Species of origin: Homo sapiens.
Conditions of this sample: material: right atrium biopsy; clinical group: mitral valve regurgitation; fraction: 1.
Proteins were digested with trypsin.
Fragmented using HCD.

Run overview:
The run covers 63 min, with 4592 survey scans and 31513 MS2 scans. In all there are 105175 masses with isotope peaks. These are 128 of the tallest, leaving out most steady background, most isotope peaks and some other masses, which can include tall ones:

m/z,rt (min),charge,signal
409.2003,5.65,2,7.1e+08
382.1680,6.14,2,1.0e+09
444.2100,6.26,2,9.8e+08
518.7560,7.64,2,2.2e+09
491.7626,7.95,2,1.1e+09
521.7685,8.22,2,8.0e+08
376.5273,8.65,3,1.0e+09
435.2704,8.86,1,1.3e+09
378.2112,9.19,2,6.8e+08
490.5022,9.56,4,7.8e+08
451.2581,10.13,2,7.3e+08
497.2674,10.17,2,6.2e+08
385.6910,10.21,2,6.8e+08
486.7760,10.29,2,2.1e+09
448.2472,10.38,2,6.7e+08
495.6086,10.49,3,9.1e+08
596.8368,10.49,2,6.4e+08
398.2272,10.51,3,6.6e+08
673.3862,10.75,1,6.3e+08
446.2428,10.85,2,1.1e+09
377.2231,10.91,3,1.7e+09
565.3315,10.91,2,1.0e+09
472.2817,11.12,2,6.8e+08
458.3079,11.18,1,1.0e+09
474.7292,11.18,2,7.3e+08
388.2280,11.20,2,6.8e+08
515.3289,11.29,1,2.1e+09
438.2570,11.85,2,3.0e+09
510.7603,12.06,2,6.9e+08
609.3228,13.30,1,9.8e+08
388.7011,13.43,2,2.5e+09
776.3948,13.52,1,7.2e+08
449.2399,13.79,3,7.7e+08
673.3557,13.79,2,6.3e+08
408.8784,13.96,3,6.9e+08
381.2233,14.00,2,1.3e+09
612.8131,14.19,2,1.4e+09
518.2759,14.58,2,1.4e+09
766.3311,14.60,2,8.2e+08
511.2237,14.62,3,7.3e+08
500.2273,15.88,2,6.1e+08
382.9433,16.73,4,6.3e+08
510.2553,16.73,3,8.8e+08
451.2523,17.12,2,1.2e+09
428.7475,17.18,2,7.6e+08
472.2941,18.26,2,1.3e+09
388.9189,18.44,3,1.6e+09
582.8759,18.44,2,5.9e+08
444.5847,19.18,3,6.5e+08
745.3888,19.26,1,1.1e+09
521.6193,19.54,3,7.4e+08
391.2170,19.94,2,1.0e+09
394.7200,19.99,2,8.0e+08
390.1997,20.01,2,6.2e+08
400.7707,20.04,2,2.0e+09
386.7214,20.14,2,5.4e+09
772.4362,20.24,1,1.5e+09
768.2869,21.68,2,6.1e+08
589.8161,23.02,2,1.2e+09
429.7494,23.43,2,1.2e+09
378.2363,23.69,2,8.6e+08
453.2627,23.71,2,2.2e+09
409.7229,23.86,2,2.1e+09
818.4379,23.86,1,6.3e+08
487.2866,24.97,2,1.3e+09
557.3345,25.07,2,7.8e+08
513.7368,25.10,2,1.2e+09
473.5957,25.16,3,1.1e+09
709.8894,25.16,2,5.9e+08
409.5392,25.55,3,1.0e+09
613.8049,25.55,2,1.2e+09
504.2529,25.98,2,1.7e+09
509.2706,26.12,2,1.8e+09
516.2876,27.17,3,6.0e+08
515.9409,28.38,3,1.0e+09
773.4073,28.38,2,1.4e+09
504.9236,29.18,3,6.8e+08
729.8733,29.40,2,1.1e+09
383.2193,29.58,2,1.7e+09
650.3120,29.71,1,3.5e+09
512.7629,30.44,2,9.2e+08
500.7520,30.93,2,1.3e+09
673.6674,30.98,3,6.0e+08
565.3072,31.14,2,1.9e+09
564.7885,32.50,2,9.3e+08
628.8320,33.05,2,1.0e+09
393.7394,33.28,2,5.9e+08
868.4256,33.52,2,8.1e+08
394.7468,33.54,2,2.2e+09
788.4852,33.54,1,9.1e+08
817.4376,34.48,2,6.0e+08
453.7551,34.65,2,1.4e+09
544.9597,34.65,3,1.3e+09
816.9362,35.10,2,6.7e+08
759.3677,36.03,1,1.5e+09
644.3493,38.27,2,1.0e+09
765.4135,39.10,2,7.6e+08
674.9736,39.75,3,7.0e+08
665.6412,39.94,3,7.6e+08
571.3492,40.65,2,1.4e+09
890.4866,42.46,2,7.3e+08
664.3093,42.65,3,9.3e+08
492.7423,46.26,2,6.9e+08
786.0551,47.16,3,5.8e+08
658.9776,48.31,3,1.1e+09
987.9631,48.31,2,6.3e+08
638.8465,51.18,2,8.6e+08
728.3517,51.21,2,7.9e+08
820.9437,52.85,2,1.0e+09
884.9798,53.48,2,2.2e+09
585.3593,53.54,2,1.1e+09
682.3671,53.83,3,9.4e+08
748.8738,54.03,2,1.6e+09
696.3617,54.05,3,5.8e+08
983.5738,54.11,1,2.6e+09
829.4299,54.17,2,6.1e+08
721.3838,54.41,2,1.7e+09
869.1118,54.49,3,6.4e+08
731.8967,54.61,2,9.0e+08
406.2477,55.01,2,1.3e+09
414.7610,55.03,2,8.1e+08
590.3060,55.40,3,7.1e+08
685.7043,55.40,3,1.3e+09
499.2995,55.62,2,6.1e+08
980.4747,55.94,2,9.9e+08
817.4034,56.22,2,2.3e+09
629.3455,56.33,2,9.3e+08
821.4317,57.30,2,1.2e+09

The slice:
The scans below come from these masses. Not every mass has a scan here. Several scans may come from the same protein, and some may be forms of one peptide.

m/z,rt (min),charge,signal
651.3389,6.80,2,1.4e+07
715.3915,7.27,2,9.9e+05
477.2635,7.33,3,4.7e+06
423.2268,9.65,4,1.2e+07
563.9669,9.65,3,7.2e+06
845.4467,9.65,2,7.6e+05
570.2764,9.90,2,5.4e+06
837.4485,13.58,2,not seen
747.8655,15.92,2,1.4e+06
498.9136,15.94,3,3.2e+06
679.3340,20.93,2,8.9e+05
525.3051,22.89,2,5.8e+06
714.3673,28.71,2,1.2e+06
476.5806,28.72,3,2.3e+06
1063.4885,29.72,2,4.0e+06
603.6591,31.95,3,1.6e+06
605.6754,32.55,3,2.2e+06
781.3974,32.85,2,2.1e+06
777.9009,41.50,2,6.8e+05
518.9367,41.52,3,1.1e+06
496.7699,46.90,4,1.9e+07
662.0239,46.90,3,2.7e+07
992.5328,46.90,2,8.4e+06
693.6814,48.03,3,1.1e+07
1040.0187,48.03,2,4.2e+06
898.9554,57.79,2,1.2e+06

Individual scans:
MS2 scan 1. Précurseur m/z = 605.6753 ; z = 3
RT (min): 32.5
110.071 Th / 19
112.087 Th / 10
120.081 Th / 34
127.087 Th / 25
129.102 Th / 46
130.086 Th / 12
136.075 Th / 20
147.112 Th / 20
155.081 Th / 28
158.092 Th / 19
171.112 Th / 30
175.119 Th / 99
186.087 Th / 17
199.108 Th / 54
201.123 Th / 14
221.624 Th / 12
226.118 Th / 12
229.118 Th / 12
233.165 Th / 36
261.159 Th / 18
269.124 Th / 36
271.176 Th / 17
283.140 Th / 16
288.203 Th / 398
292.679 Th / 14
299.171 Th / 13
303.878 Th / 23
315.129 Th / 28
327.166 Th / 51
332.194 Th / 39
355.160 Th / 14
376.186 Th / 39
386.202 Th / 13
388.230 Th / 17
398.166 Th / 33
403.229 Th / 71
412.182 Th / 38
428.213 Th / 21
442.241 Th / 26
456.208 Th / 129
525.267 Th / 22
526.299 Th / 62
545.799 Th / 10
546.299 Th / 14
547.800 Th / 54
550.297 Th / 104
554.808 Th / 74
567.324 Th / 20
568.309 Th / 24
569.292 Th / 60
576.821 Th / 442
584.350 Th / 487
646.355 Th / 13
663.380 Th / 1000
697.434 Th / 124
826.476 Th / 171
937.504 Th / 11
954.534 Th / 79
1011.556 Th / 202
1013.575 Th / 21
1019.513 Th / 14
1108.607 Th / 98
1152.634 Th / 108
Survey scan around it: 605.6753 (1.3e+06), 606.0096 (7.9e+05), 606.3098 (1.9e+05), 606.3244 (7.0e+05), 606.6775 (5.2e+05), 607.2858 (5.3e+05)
Fragment ions: no assignments
Proposed peptide: not identified

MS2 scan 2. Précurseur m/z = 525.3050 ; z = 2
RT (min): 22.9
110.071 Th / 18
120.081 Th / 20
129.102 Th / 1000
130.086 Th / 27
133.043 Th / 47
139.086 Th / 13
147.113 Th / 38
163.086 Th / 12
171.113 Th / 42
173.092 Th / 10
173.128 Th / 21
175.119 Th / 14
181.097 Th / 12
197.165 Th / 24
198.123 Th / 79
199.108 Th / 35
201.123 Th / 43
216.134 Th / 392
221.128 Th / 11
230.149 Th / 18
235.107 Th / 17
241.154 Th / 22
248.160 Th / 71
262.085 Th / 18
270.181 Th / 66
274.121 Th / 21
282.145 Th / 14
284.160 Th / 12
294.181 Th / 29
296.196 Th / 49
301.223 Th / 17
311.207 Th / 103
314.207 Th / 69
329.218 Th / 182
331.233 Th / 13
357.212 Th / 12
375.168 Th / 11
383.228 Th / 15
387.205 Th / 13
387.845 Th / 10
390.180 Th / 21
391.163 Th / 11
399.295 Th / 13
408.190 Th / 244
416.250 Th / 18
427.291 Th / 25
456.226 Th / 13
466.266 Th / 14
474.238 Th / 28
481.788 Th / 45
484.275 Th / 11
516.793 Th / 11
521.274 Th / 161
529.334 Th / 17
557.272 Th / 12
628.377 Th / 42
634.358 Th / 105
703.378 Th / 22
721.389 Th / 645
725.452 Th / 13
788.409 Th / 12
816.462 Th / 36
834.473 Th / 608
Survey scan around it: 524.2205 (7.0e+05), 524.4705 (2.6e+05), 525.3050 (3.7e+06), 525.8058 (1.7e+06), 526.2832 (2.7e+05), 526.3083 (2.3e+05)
Fragment ions: [(129.102, "y1-H2O"), (130.086, "y1-NH3"), (133.043, "Imm-C(cam)"), (147.113, "y1"), (173.128, "IS-CO internal"), (198.123, "b2-H2O"), (199.108, "b2-NH3"), (201.123, "IS internal"), (216.134, "b2"), (230.149, "y2-H2O"), (248.160, "y2"), (262.085, "C[Carbamidomethyl]T internal"), (274.121, "LC[Carbamidomethyl] internal"), (296.196, "ISL-H2O internal"), (301.223, "a3"), (311.207, "b3-H2O"), (314.207, "ISL internal"), (329.218, "b3"), (375.168, "LC[Carbamidomethyl]T internal"), (387.205, "LLC[Carbamidomethyl] internal"), (390.180, "y3-H2O"), (391.163, "y3-NH3"), (408.190, "y3"), (416.250, "b4"), (427.291, "ISLL internal"), (474.238, "SLLC[Carbamidomethyl] internal"), (481.788, "y8++"), (516.793, "parent-NH3++"), (521.274, "y4"), (529.334, "b5"), (634.358, "y5"), (703.378, "y6-H2O"), (721.389, "y6"), (816.462, "y7-H2O"), (834.473, "y7")]
Proposed peptide: SKISLLC[Carbamidomethyl]TK
Est. probability: 99%
Could also be: none in contention

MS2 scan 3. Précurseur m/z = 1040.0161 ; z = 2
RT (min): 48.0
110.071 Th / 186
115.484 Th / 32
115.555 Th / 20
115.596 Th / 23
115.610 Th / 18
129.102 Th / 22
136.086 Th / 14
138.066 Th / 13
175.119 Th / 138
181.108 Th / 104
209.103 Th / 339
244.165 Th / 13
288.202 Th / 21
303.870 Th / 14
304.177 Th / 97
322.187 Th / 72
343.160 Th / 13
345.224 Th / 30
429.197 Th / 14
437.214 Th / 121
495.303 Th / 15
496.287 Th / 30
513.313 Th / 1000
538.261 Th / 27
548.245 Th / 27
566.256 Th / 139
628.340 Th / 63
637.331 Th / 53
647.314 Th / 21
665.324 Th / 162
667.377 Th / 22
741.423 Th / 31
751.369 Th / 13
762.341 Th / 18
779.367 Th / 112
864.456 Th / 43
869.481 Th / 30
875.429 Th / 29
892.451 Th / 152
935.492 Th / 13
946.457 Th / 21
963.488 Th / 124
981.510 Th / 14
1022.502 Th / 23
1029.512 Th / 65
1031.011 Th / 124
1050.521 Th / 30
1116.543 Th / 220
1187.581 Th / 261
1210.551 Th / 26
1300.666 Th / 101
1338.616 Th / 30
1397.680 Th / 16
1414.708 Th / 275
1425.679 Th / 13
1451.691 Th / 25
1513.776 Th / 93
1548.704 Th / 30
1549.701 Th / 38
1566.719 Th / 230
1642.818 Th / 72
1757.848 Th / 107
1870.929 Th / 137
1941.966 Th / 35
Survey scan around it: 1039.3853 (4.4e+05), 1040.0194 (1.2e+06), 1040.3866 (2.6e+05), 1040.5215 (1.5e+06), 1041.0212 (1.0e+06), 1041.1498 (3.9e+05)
Fragment ions: [(110.071, "Imm-H"), (175.119, "y1"), (181.108, "a2"), (209.103, "b2"), (288.202, "y2"), (304.177, "b3-H2O"), (322.187, "b3"), (343.160, "EVN internal"), (345.224, "y3"), (429.197, "ALDE internal"), (437.214, "b4"), (496.287, "y5-NH3"), (513.313, "y5"), (538.261, "a5"), (548.245, "b5-H2O"), (566.256, "b5"), (628.340, "y6"), (637.331, "a6"), (647.314, "b6-H2O"), (665.324, "b6"), (741.423, "y7"), (751.369, "a7"), (762.341, "b7-NH3"), (779.367, "b7"), (864.456, "a8"), (869.481, "y8"), (875.429, "b8-NH3"), (892.451, "b8"), (935.492, "a9"), (946.457, "b9-NH3"), (963.488, "b9"), (1029.512, "y9"), (1031.011, "parent-H2O++"), (1050.521, "b10"), (1116.543, "y10"), (1187.581, "y11"), (1210.551, "b11"), (1300.666, "y12"), (1338.616, "b12"), (1397.680, "y13-NH3"), (1414.708, "y13"), (1451.691, "b13"), (1513.776, "y14"), (1548.704, "b14-H2O"), (1549.701, "b14-NH3"), (1566.719, "b14"), (1642.818, "y15"), (1757.848, "y16"), (1870.929, "y17"), (1941.966, "y18")]
Proposed peptide: HALDEVNLASC[Carbamidomethyl]QLDPAGLR
Est. probability: 99%
Could also be: none in contention

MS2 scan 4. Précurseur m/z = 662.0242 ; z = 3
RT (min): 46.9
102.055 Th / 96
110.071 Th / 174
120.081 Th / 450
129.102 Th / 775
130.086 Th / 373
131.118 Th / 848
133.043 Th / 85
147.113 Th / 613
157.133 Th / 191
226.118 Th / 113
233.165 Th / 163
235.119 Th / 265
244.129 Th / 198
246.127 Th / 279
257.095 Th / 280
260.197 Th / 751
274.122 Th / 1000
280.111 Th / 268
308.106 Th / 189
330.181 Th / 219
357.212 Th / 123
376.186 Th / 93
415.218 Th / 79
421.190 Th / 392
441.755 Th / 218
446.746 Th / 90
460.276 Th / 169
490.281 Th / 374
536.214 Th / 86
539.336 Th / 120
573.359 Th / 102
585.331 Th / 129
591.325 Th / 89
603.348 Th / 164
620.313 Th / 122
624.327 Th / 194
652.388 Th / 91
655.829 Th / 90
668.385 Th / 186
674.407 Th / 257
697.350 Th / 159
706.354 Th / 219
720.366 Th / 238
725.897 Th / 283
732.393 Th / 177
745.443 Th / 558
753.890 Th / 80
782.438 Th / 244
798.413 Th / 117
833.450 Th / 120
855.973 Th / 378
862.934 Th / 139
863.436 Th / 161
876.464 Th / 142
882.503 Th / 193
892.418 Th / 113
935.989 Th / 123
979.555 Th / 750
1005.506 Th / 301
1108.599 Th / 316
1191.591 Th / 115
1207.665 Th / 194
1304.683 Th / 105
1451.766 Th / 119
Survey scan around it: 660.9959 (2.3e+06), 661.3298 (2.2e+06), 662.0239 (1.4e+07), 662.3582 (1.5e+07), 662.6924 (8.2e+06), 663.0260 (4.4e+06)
Fragment ions: [(102.055, "Imm-E"), (110.071, "Imm-H"), (120.081, "Imm-F"), (129.102, "y1-H2O"), (130.086, "y1-NH3"), (133.043, "Imm-C(cam)"), (147.113, "y1"), (235.119, "PH internal"), (244.129, "DK internal"), (246.127, "a2"), (260.197, "y2"), (274.122, "b2"), (280.111, "C[Carbamidomethyl]F-CO internal"), (308.106, "C[Carbamidomethyl]F internal"), (357.212, "LDK internal"), (376.186, "FLD internal"), (415.218, "TIAE internal"), (421.190, "b3"), (441.755, "y8++"), (460.276, "y4"), (490.281, "y9++"), (536.214, "C[Carbamidomethyl]FLD internal"), (573.359, "y5"), (591.325, "PHATIA internal"), (620.313, "b10++"), (624.327, "y16+++"), (655.829, "b11++"), (668.385, "y12++"), (674.407, "y6"), (697.350, "b12-H2O++"), (706.354, "b12++"), (725.897, "y13++"), (745.443, "y7"), (753.890, "b13-H2O++"), (782.438, "y14++"), (798.413, "b14++"), (855.973, "y15++"), (862.934, "b15++"), (863.436, "b15++ isotope"), (876.464, "b7"), (882.503, "y8"), (935.989, "y16++"), (979.555, "y9"), (1005.506, "b8"), (1108.599, "y10"), (1207.665, "y11")]
Proposed peptide: LC[Carbamidomethyl]FLDKVEPHATIAEIK
Est. probability: 99%
Could also be: none in contention

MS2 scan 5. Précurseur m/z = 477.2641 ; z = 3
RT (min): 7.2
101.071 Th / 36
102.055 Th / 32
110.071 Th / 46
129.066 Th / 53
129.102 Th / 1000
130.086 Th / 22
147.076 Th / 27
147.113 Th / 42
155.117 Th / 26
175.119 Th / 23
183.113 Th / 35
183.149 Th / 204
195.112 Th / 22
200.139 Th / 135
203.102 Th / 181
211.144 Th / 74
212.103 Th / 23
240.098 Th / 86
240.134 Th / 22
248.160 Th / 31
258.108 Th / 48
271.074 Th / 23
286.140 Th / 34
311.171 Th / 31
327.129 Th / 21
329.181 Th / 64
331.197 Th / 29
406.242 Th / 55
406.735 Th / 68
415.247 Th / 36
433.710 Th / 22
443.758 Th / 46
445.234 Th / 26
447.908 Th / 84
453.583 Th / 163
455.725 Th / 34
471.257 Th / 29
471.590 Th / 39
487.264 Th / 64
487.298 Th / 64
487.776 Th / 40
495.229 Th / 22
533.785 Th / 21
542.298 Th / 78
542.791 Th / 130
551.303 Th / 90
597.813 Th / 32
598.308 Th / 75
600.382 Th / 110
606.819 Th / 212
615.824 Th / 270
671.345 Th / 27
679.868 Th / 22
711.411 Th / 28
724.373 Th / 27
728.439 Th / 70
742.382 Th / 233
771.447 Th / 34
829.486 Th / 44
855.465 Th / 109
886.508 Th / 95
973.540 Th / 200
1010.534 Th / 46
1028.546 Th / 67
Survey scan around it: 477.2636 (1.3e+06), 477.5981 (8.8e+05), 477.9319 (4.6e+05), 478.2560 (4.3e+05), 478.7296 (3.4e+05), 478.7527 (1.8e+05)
Fragment ions: [(101.071, "Imm-Q"), (102.055, "Imm-E"), (183.113, "b2-NH3"), (200.139, "b2"), (203.102, "y2"), (240.098, "EQ-H2O internal"), (258.108, "EQ internal"), (311.171, "b3-H2O"), (329.181, "b3"), (331.197, "y3"), (406.242, "y7-H2O++"), (406.735, "y7-NH3++"), (415.247, "y7++"), (443.758, "y8++"), (453.583, "y12+++"), (471.257, "parent-H2O+++"), (471.590, "parent-NH3+++"), (487.298, "y4"), (542.298, "y10-H2O++"), (542.791, "y10-NH3++"), (551.303, "y10++"), (600.382, "y5"), (606.819, "y11-H2O++"), (615.824, "y11++"), (679.868, "y12++"), (711.411, "y6-NH3"), (728.439, "y6"), (829.486, "y7"), (886.508, "y8"), (973.540, "y9")]
Proposed peptide: AKEQSGTQIRKPS
Est. probability: 99%
Could also be: none in contention

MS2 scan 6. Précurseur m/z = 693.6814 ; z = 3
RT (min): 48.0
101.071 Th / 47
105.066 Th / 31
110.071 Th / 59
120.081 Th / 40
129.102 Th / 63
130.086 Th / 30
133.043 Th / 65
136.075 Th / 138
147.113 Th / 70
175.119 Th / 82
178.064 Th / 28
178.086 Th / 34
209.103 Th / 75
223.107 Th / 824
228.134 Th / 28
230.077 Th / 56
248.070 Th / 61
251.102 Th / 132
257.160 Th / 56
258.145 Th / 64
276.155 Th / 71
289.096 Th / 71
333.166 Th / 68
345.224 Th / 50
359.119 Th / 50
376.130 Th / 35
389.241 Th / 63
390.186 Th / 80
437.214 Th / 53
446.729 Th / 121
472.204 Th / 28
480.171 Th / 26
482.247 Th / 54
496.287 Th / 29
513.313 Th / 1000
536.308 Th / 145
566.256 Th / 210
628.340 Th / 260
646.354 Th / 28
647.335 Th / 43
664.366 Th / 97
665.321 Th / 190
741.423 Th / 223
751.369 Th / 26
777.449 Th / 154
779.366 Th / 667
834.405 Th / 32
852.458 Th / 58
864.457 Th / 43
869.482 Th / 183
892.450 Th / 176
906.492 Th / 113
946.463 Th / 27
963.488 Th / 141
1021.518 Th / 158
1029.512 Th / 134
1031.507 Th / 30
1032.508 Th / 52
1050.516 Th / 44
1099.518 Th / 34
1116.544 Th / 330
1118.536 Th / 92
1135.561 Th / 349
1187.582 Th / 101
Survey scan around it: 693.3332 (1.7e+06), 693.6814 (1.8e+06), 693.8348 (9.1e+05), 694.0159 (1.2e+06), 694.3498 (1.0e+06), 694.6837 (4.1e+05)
The same neutral mass as scan 3, at another charge and at about the same time. Shared peaks include that scan's y3, y5, y6, y7, y8, y9, y10 and y11.
Fragment ions: [(101.071, "Imm-Q"), (110.071, "Imm-H"), (133.043, "Imm-C(cam)"), (175.119, "y1"), (209.103, "b2"), (228.134, "NL internal"), (248.070, "SC[Carbamidomethyl] internal"), (257.160, "y5++"), (289.096, "C[Carbamidomethyl]Q internal"), (333.166, "b6++"), (345.224, "y3"), (376.130, "SC[Carbamidomethyl]Q internal"), (390.186, "b7++"), (437.214, "b4"), (446.729, "b8++"), (482.247, "b9++"), (496.287, "y5-NH3"), (513.313, "y5"), (566.256, "b5"), (628.340, "y6"), (665.321, "b6"), (741.423, "y7"), (751.369, "a7"), (779.366, "b7"), (852.458, "y8-NH3"), (864.457, "a8"), (869.482, "y8"), (892.450, "b8"), (946.463, "b9-NH3"), (963.488, "b9"), (1029.512, "y9"), (1032.508, "b10-H2O"), (1050.516, "b10"), (1099.518, "y10-NH3"), (1116.544, "y10"), (1187.582, "y11")]
Proposed peptide: HALDEVNLASC[Carbamidomethyl]QLDPAGLR
Est. probability: 99%
Could also be: none in contention

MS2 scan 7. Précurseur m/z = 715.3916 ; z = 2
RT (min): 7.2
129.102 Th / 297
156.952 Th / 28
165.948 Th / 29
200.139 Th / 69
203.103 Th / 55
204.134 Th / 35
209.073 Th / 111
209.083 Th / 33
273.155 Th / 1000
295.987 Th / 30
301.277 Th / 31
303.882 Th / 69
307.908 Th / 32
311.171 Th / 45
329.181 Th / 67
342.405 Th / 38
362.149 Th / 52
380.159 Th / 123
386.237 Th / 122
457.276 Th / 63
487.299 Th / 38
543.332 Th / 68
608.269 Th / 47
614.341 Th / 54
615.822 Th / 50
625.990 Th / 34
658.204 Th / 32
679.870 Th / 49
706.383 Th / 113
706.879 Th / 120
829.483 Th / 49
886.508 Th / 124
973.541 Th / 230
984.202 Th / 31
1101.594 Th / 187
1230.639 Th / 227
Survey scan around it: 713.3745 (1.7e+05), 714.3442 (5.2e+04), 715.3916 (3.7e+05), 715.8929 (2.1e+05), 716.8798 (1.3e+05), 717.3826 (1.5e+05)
Same neutral mass as scan 5, in a different charge state and at about the same time. Shared peaks include scan 5's b3, y2, y4, y7, y8, y9, y11++ and y12++.
Fragment ions: [(200.139, "b2"), (203.103, "y2"), (311.171, "b3-H2O"), (329.181, "b3"), (487.299, "y4"), (614.341, "b11++"), (615.822, "y11++"), (679.870, "y12++"), (706.383, "parent-H2O++"), (706.879, "parent-NH3++"), (829.483, "y7"), (886.508, "y8"), (973.541, "y9"), (1101.594, "y10"), (1230.639, "y11")]
Proposed peptide: AKEQSGTQIRKPS
Est. probability: 99%
Could also be: none in contention

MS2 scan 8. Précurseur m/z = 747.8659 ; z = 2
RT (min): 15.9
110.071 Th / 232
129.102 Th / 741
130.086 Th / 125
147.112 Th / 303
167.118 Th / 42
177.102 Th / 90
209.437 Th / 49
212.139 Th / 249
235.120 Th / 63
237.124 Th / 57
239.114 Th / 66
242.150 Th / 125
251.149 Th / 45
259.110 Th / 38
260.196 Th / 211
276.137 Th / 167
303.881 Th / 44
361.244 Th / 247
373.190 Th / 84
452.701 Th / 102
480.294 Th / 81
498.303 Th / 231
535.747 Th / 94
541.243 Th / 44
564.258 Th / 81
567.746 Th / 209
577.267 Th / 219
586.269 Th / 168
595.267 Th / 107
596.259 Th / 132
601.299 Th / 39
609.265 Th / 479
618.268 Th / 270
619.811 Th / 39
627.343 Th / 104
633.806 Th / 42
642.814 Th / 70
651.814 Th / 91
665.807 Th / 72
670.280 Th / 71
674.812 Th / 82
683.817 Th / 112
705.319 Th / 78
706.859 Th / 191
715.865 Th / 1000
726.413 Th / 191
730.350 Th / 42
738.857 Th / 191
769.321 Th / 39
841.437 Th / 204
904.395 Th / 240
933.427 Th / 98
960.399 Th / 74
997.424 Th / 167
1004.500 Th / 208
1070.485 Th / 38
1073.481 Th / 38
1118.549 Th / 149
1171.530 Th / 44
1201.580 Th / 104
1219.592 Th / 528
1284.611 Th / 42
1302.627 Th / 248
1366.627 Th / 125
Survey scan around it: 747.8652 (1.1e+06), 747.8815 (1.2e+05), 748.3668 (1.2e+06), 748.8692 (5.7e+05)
Fragment ions: [(110.071, "Imm-H"), (129.102, "y1-H2O"), (130.086, "y1-NH3"), (147.112, "y1"), (212.139, "b2-CH4SO"), (239.114, "HT internal"), (259.110, "b2-NH3"), (260.196, "y2"), (276.137, "b2"), (361.244, "y3"), (480.294, "y4-H2O"), (498.303, "y4"), (567.746, "b9++"), (601.299, "y10-H2O++"), (609.265, "b10-H2O++"), (618.268, "b10++"), (627.343, "y5"), (651.814, "y11-CH4SO++"), (665.807, "b11-H2O++"), (674.812, "b11++"), (683.817, "y11++"), (705.319, "b6-CH4SO"), (715.865, "parent-CH4SO++"), (726.413, "y6"), (738.857, "parent-H2O++"), (769.321, "b6"), (841.437, "y7"), (933.427, "b8-CH4SO"), (997.424, "b8"), (1004.500, "y8"), (1070.485, "b9-CH4SO"), (1118.549, "y9"), (1171.530, "b10-CH4SO"), (1201.580, "y10-H2O"), (1219.592, "y10"), (1284.611, "b11-CH4SO"), (1302.627, "y11-CH4SO"), (1366.627, "y11")]
Proposed peptide: KM[Oxidation]TNYDVEHTIK
Est. probability: 99%
Could also be: none in contention

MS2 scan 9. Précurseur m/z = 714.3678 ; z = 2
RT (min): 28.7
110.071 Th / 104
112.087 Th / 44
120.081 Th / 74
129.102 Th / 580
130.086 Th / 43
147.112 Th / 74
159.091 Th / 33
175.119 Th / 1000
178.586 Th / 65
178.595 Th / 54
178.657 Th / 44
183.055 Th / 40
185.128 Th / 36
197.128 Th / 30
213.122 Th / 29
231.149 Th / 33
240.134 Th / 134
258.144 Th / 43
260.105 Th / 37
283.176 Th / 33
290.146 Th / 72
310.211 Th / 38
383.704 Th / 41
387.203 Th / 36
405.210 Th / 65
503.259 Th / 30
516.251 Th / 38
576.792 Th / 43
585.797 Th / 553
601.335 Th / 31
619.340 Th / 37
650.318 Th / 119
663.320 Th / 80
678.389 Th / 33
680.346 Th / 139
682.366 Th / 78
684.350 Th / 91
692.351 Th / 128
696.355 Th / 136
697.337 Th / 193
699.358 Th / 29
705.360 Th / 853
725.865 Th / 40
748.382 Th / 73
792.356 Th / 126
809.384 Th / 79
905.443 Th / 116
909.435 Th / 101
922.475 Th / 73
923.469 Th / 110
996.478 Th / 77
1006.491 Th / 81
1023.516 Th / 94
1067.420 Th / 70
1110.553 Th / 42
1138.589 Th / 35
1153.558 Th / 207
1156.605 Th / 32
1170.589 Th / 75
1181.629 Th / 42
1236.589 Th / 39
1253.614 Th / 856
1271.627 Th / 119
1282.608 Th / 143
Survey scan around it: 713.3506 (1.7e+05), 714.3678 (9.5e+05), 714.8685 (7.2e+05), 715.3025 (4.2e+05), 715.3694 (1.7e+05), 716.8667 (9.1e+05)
Fragment ions: [(112.087, "Imm-R-NH3"), (120.081, "Imm-F"), (175.119, "y1"), (240.134, "b2-H2O"), (258.144, "b2"), (290.146, "y2"), (387.203, "b3-H2O"), (405.210, "b3"), (503.259, "y8-H2O++"), (516.251, "y4-NH3"), (576.792, "y9-H2O++"), (585.797, "y9++"), (601.335, "b5-H2O"), (619.340, "b5"), (650.318, "y10++"), (663.320, "y5-NH3"), (680.346, "y5"), (705.360, "parent-H2O++"), (748.382, "b6"), (792.356, "y6-NH3"), (809.384, "y6"), (905.443, "y7-NH3"), (922.475, "y7"), (1006.491, "y8-NH3"), (1023.516, "y8"), (1138.589, "b9"), (1153.558, "y9-NH3"), (1170.589, "y9"), (1236.589, "b10-NH3"), (1253.614, "b10"), (1282.608, "y10-NH3")]
Proposed peptide: KEFTLEFSRDR
Est. probability: 99%
Could also be: none in contention

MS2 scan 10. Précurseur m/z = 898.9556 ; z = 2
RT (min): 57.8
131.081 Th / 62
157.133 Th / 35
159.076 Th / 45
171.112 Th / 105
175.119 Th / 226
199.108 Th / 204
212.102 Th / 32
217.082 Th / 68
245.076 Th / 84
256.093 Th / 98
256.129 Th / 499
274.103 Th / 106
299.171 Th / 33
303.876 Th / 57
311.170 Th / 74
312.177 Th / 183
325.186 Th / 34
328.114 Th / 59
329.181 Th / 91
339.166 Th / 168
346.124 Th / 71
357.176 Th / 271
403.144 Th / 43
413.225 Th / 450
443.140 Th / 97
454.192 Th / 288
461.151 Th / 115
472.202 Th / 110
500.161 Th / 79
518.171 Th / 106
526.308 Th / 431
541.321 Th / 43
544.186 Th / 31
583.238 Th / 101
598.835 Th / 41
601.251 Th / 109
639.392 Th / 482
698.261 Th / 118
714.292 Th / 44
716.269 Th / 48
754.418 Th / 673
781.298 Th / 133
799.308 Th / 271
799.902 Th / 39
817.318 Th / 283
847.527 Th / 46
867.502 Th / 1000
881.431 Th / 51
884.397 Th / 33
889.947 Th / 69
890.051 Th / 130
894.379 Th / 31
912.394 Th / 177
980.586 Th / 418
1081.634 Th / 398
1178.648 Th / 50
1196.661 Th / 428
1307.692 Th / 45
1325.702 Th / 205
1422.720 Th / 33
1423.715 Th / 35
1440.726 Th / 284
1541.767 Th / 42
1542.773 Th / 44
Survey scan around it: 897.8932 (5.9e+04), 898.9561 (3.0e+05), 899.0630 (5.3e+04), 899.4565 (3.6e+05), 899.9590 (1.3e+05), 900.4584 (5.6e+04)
Fragment ions: [(131.081, "GT-CO internal"), (159.076, "GT internal"), (171.112, "a2"), (175.119, "y1"), (199.108, "b2"), (217.082, "TD internal"), (245.076, "DE internal"), (256.093, "GTD-H2O internal"), (256.129, "b3"), (274.103, "GTD internal"), (312.177, "y2"), (328.114, "TDE-H2O internal"), (329.181, "a4"), (339.166, "b4-H2O"), (346.124, "TDE internal"), (357.176, "b4"), (403.144, "GTDE internal"), (413.225, "y3"), (454.192, "b5-H2O"), (461.151, "TDED internal"), (472.202, "b5"), (526.308, "y4"), (541.321, "y9++"), (583.238, "b6-H2O"), (598.835, "y10++"), (601.251, "b6"), (639.392, "y5"), (698.261, "b7-H2O"), (716.269, "b7"), (754.418, "y6"), (799.308, "b8-H2O"), (799.902, "y14++"), (817.318, "b8"), (867.502, "y7"), (889.947, "parent-H2O++"), (912.394, "b9-H2O"), (980.586, "y8"), (1081.634, "y9"), (1178.648, "y10-H2O"), (1196.661, "y10"), (1307.692, "y11-H2O"), (1325.702, "y11"), (1422.720, "y12-H2O"), (1423.715, "y12-NH3"), (1440.726, "y12"), (1541.767, "y13"), (1542.773, "y13 isotope")]
Proposed peptide: [Formyl]-GLGTDEDTIIDIITHR
Est. probability: 90%
Could also be: none in contention

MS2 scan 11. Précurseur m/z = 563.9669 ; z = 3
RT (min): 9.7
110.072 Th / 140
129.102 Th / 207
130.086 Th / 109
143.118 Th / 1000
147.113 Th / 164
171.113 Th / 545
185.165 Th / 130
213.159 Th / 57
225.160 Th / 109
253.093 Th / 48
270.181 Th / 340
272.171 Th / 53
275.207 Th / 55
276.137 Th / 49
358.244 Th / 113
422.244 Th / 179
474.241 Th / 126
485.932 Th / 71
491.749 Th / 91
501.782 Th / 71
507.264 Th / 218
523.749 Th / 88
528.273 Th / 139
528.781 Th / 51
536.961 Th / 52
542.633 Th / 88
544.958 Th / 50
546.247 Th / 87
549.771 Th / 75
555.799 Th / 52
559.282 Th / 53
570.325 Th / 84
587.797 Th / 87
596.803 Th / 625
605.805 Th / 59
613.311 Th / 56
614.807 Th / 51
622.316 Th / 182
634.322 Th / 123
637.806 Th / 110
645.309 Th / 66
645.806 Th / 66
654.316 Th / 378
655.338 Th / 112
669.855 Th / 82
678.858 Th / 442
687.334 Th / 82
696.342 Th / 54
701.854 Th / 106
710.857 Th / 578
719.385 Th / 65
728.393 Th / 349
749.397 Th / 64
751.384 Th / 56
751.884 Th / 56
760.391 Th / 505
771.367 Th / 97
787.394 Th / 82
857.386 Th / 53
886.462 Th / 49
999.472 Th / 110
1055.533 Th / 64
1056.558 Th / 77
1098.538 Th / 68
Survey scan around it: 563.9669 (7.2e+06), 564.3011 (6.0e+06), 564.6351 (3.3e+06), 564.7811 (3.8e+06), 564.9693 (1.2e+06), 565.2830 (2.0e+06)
Fragment ions: [(110.072, "Imm-H"), (129.102, "y1-H2O"), (130.086, "y1-NH3"), (143.118, "a2"), (147.113, "y1"), (171.113, "b2"), (185.165, "LV-CO internal"), (213.159, "LV internal"), (253.093, "DH internal"), (270.181, "b3"), (275.207, "y2"), (276.137, "M[Oxidation]K internal"), (358.244, "y3-CH4SO"), (422.244, "y3"), (474.241, "y12+++"), (507.264, "y13+++"), (528.273, "y9++"), (542.633, "parent-CH4SO+++"), (544.958, "y14+++"), (570.325, "y5-CH4SO"), (587.797, "y10-H2O++"), (596.803, "y10++"), (622.316, "y11-CH4SO++"), (634.322, "y5"), (645.309, "y11-H2O++"), (645.806, "y11-NH3++"), (654.316, "y11++"), (678.858, "y12-CH4SO++"), (701.854, "y12-H2O++"), (710.857, "y12++"), (728.393, "y13-CH4SO++"), (751.384, "y13-H2O++"), (751.884, "y13-NH3++"), (760.391, "y13++"), (1055.533, "y9"), (1056.558, "b10")]
Proposed peptide: GLVLDHGARHPDM[Oxidation]KK
Est. probability: 99%
Could also be: none in contention

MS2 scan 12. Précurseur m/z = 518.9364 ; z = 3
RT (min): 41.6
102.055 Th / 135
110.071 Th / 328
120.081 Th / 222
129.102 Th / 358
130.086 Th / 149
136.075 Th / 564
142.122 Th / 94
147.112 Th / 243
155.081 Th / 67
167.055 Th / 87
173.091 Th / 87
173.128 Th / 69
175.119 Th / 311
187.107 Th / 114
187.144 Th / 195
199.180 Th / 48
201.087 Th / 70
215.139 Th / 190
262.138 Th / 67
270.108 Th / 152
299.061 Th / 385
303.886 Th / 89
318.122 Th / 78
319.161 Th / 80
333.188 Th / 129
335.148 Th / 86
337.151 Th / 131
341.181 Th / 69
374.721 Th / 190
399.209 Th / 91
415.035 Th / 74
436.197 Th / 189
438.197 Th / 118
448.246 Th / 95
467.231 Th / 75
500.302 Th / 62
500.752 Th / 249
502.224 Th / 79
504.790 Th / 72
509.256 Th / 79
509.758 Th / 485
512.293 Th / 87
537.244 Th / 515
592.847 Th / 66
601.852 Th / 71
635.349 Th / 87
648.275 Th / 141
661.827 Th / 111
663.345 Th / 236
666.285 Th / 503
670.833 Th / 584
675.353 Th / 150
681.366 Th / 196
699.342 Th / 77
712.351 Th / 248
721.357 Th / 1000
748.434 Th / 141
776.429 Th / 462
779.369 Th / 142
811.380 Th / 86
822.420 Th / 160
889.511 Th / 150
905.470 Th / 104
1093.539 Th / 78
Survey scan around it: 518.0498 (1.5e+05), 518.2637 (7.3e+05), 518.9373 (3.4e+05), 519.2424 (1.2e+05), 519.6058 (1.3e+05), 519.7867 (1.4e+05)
Fragment ions: [(102.055, "Imm-E"), (136.075, "Imm-Y"), (175.119, "y1"), (187.144, "a2"), (215.139, "b2"), (318.122, "y2-NH3"), (335.148, "y2"), (436.197, "y3"), (537.244, "y4"), (635.349, "a5"), (648.275, "y5-H2O"), (661.827, "y10-H2O++"), (663.345, "b5"), (666.285, "y5"), (670.833, "y10++"), (712.351, "y11-H2O++"), (721.357, "y11++"), (748.434, "a6"), (776.429, "b6"), (779.369, "y6"), (889.511, "b7")]
Proposed peptide: ITYRELLETTC[Carbamidomethyl]R
Est. probability: 99%
Could also be: none in contention

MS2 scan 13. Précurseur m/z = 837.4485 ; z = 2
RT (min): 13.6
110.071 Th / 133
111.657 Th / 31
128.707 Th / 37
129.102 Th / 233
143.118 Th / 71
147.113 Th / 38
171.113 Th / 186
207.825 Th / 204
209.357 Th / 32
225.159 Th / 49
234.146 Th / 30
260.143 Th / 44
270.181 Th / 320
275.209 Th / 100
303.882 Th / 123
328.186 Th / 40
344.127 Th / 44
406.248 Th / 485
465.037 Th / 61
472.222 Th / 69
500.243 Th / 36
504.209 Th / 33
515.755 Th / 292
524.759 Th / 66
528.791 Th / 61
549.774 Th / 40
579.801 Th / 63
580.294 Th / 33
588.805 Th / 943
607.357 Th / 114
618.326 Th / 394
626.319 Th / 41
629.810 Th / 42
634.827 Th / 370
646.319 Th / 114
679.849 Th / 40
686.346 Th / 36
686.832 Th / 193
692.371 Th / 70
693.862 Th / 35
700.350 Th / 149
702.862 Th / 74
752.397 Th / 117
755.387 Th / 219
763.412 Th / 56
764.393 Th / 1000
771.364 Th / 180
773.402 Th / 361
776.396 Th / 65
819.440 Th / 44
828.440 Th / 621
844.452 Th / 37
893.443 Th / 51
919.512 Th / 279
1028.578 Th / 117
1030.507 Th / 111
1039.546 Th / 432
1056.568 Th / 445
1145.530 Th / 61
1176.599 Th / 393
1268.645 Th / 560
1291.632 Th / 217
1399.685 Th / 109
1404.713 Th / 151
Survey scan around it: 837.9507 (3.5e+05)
Compared with scan 11, the neutral mass is about 16.00 Da lighter. The peaks in common include scan 11's b2, b3, b10, y1 and y2. Shifted by that mass, divided by the ion's charge: that scan's y3 to 406.248, y5 to 618.326, y9 to 1039.546, y10++ to 588.805, y11++ to 646.319.
Fragment ions: [(110.071, "Imm-H"), (129.102, "y1-H2O"), (143.118, "a2"), (147.113, "y1"), (171.113, "b2"), (260.143, "MK internal"), (270.181, "b3"), (275.209, "y2"), (328.186, "VLD internal"), (344.127, "PDM internal"), (406.248, "y3"), (472.222, "PDMK internal"), (528.791, "b10++"), (579.801, "y10-H2O++"), (580.294, "y10-NH3++"), (588.805, "y10++"), (618.326, "y5"), (626.319, "b12-NH3++"), (634.827, "b12++"), (646.319, "y11++"), (692.371, "b7"), (693.862, "y12-H2O++"), (700.350, "b13++"), (702.862, "y12++"), (752.397, "y13++"), (755.387, "y6"), (763.412, "b8"), (764.393, "b14++"), (828.440, "parent-H2O++"), (919.512, "b9"), (1028.578, "a10"), (1039.546, "y9"), (1056.568, "b10"), (1176.599, "y10"), (1268.645, "b12"), (1291.632, "y11"), (1399.685, "b13"), (1404.713, "y12")]
Proposed peptide: GLVLDHGARHPDMKK
Est. probability: 99%
Could also be: none in contention

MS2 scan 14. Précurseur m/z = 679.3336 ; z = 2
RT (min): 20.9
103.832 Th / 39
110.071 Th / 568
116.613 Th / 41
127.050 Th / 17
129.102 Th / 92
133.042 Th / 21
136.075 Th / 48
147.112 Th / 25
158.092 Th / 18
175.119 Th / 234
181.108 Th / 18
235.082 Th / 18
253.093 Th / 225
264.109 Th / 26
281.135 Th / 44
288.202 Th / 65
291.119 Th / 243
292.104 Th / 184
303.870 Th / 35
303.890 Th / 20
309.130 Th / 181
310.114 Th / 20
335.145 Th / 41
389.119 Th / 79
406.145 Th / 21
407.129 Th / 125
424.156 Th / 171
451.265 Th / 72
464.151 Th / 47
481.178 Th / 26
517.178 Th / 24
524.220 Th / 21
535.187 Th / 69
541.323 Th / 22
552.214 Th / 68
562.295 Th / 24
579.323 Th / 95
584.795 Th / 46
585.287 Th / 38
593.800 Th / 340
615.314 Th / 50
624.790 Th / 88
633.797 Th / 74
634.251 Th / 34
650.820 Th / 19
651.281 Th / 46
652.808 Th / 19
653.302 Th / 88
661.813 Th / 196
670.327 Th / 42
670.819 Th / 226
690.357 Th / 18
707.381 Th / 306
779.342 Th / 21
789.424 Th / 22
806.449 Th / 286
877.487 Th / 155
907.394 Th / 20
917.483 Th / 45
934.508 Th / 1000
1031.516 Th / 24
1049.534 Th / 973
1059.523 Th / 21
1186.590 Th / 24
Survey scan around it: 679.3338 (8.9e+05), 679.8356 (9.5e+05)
Fragment ions: [(110.071, "Imm-H"), (136.075, "Imm-Y"), (158.092, "y1-NH3"), (175.119, "y1"), (253.093, "HD internal"), (281.135, "a3"), (288.202, "y2"), (291.119, "b3-H2O"), (292.104, "b3-NH3"), (309.130, "b3"), (310.114, "HDG internal"), (406.145, "b4-H2O"), (407.129, "b4-NH3"), (424.156, "b4"), (451.265, "y3"), (464.151, "b5-NH3"), (481.178, "b5"), (524.220, "a6"), (535.187, "b6-NH3"), (552.214, "b6"), (562.295, "y4-NH3"), (579.323, "y4"), (584.795, "y10-H2O++"), (585.287, "y10-NH3++"), (593.800, "y10++"), (634.251, "b7-NH3"), (650.820, "y11++"), (651.281, "b7"), (670.327, "parent-H2O++"), (670.819, "parent-NH3++"), (690.357, "y5-NH3"), (707.381, "y5"), (779.342, "b8"), (789.424, "y6-NH3"), (806.449, "y6"), (877.487, "y7"), (907.394, "b9"), (917.483, "y8-NH3"), (934.508, "y8"), (1031.516, "y9-H2O"), (1049.534, "y9"), (1186.590, "y10")]
Proposed peptide: GNHDGAVQQYIR
Est. probability: 99%
Could also be: none in contention

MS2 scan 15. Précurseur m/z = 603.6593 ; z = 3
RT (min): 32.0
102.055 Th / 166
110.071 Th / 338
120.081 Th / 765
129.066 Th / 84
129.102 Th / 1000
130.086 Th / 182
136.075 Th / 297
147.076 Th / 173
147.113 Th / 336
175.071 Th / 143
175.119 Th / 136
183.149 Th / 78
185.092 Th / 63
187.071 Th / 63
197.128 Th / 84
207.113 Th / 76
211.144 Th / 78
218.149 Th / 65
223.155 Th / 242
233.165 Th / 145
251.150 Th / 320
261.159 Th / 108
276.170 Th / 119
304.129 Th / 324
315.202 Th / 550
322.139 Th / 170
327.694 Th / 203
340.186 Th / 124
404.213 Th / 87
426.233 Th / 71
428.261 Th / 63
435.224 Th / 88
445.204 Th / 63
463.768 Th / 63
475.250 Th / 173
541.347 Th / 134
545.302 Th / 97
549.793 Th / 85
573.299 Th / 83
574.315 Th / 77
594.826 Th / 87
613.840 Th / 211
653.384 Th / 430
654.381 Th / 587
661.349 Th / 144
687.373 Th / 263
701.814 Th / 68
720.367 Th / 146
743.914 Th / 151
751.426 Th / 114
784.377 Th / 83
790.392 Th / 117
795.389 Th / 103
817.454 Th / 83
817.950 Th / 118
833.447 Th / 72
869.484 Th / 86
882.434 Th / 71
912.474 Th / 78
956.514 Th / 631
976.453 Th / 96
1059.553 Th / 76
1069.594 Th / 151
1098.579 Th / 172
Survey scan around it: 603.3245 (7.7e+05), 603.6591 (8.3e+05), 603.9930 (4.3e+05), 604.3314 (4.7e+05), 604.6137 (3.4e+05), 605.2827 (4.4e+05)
Fragment ions: [(102.055, "Imm-E"), (120.081, "Imm-F"), (129.102, "y1-H2O"), (130.086, "y1-NH3"), (147.076, "a2"), (147.113, "y1"), (175.071, "b2"), (183.149, "PL-CO internal"), (211.144, "PL internal"), (218.149, "y2"), (233.165, "FL-CO internal"), (261.159, "FL internal"), (276.170, "FK internal"), (304.129, "b3-H2O"), (315.202, "y3"), (322.139, "b3"), (327.694, "y6++"), (340.186, "PLE internal"), (426.233, "y4-H2O"), (435.224, "b4"), (463.768, "y9++"), (545.302, "y15+++"), (549.793, "y11++"), (574.315, "y16+++"), (613.840, "y12++"), (654.381, "y6"), (687.373, "y13++"), (743.914, "y14++"), (817.454, "y15++"), (817.950, "y15++ isotope"), (882.434, "b8"), (1098.579, "y11")]
Proposed peptide: SSFLFKGDGSKPLEPAK picked at isotope +1
Est. probability: 99%
Could also be: none in contention

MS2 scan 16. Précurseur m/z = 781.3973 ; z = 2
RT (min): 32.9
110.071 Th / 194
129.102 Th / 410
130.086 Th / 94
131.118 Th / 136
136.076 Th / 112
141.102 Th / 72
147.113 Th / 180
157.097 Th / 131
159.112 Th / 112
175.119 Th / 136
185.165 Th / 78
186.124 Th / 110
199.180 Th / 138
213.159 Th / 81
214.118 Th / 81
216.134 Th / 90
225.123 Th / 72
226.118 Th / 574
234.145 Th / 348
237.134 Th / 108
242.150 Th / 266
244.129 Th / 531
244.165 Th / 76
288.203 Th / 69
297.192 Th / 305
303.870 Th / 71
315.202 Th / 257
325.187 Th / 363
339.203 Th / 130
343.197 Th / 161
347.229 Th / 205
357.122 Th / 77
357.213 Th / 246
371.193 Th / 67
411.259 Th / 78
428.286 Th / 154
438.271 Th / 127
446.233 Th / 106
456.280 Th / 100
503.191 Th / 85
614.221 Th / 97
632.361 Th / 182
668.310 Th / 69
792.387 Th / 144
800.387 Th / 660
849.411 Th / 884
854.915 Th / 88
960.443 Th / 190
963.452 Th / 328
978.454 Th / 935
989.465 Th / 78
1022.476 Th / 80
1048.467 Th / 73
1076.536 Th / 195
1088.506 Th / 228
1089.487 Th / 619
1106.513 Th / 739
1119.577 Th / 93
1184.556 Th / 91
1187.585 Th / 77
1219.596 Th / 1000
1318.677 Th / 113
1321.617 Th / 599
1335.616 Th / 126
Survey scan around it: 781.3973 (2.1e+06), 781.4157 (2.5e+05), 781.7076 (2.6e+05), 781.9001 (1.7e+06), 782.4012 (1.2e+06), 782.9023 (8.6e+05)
Fragment ions: [(129.102, "a2"), (130.086, "y1-NH3"), (147.113, "y1"), (157.097, "b2"), (185.165, "VL-CO internal"), (213.159, "VL internal"), (216.134, "a3"), (226.118, "b3-H2O"), (234.145, "y2"), (242.150, "LQ internal"), (244.129, "b3"), (315.202, "a4"), (325.187, "b4-H2O"), (343.197, "b4"), (347.229, "y3"), (357.213, "GSVL internal"), (371.193, "LQE internal"), (428.286, "a5"), (438.271, "b5-H2O"), (456.280, "b5"), (503.191, "GC[Carbamidomethyl]GK[Succinyl] internal"), (632.361, "y5"), (792.387, "y6"), (849.411, "y7"), (960.443, "y8-H2O"), (978.454, "y8"), (1088.506, "y9-H2O"), (1089.487, "y9-NH3"), (1106.513, "y9"), (1219.596, "y10"), (1318.677, "y11")]
Proposed peptide: VGSVLQEGC[Carbamidomethyl]GK[Succinyl]ISK
Est. probability: 90%
Could also be: none in contention

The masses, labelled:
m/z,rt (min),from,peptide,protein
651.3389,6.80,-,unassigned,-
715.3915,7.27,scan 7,AKEQSGTQIRKPS,EXOG
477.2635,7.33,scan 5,AKEQSGTQIRKPS,EXOG
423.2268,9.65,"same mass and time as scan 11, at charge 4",GLVLDHGARHPDM[Oxidation]KK,CCT6A (or a close relative)
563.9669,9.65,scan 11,GLVLDHGARHPDM[Oxidation]KK,CCT6A (or a close relative)
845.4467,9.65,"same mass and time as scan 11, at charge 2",GLVLDHGARHPDM[Oxidation]KK,CCT6A (or a close relative)
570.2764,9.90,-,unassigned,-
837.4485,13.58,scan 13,GLVLDHGARHPDMKK,CCT6A (or a close relative)
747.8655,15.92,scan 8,KM[Oxidation]TNYDVEHTIK,ANXA6
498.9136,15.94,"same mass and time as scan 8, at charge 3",KM[Oxidation]TNYDVEHTIK,ANXA6
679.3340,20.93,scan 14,GNHDGAVQQYIR,VPS11
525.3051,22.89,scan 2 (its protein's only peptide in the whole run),SKISLLC[Carbamidomethyl]TK,CORIN (rests on one peptide)
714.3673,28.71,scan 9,KEFTLEFSRDR,ATP2A2 (or a close relative)
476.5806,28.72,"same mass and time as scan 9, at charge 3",KEFTLEFSRDR,ATP2A2 (or a close relative)
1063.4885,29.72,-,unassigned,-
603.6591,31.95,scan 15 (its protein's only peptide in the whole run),SSFLFKGDGSKPLEPAK picked at isotope +1,MYCBP2 (rests on one peptide)
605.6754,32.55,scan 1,unassigned,-
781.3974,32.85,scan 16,VGSVLQEGC[Carbamidomethyl]GK[Succinyl]ISK,SDHA
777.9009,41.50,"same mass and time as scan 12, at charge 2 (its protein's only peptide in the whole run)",ITYRELLETTC[Carbamidomethyl]R,ACSS1 (rests on one peptide)
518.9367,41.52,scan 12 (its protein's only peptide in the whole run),ITYRELLETTC[Carbamidomethyl]R,ACSS1 (rests on one peptide)
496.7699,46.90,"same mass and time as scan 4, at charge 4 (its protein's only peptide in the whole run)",LC[Carbamidomethyl]FLDKVEPHATIAEIK,TECR (rests on one peptide)
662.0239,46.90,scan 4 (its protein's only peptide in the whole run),LC[Carbamidomethyl]FLDKVEPHATIAEIK,TECR (rests on one peptide)
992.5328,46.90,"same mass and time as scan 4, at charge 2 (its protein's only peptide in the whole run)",LC[Carbamidomethyl]FLDKVEPHATIAEIK,TECR (rests on one peptide)
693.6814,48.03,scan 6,HALDEVNLASC[Carbamidomethyl]QLDPAGLR,NLRX1
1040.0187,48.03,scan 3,HALDEVNLASC[Carbamidomethyl]QLDPAGLR,NLRX1
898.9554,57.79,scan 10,[Formyl]-GLGTDEDTIIDIITHR,ANXA6

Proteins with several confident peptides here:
- Scans 8 and 10: 2 peptides of Annexin A6 (ANXA6, P08133). These scans cover residues 378-393 and 568-579 of its 673 residues.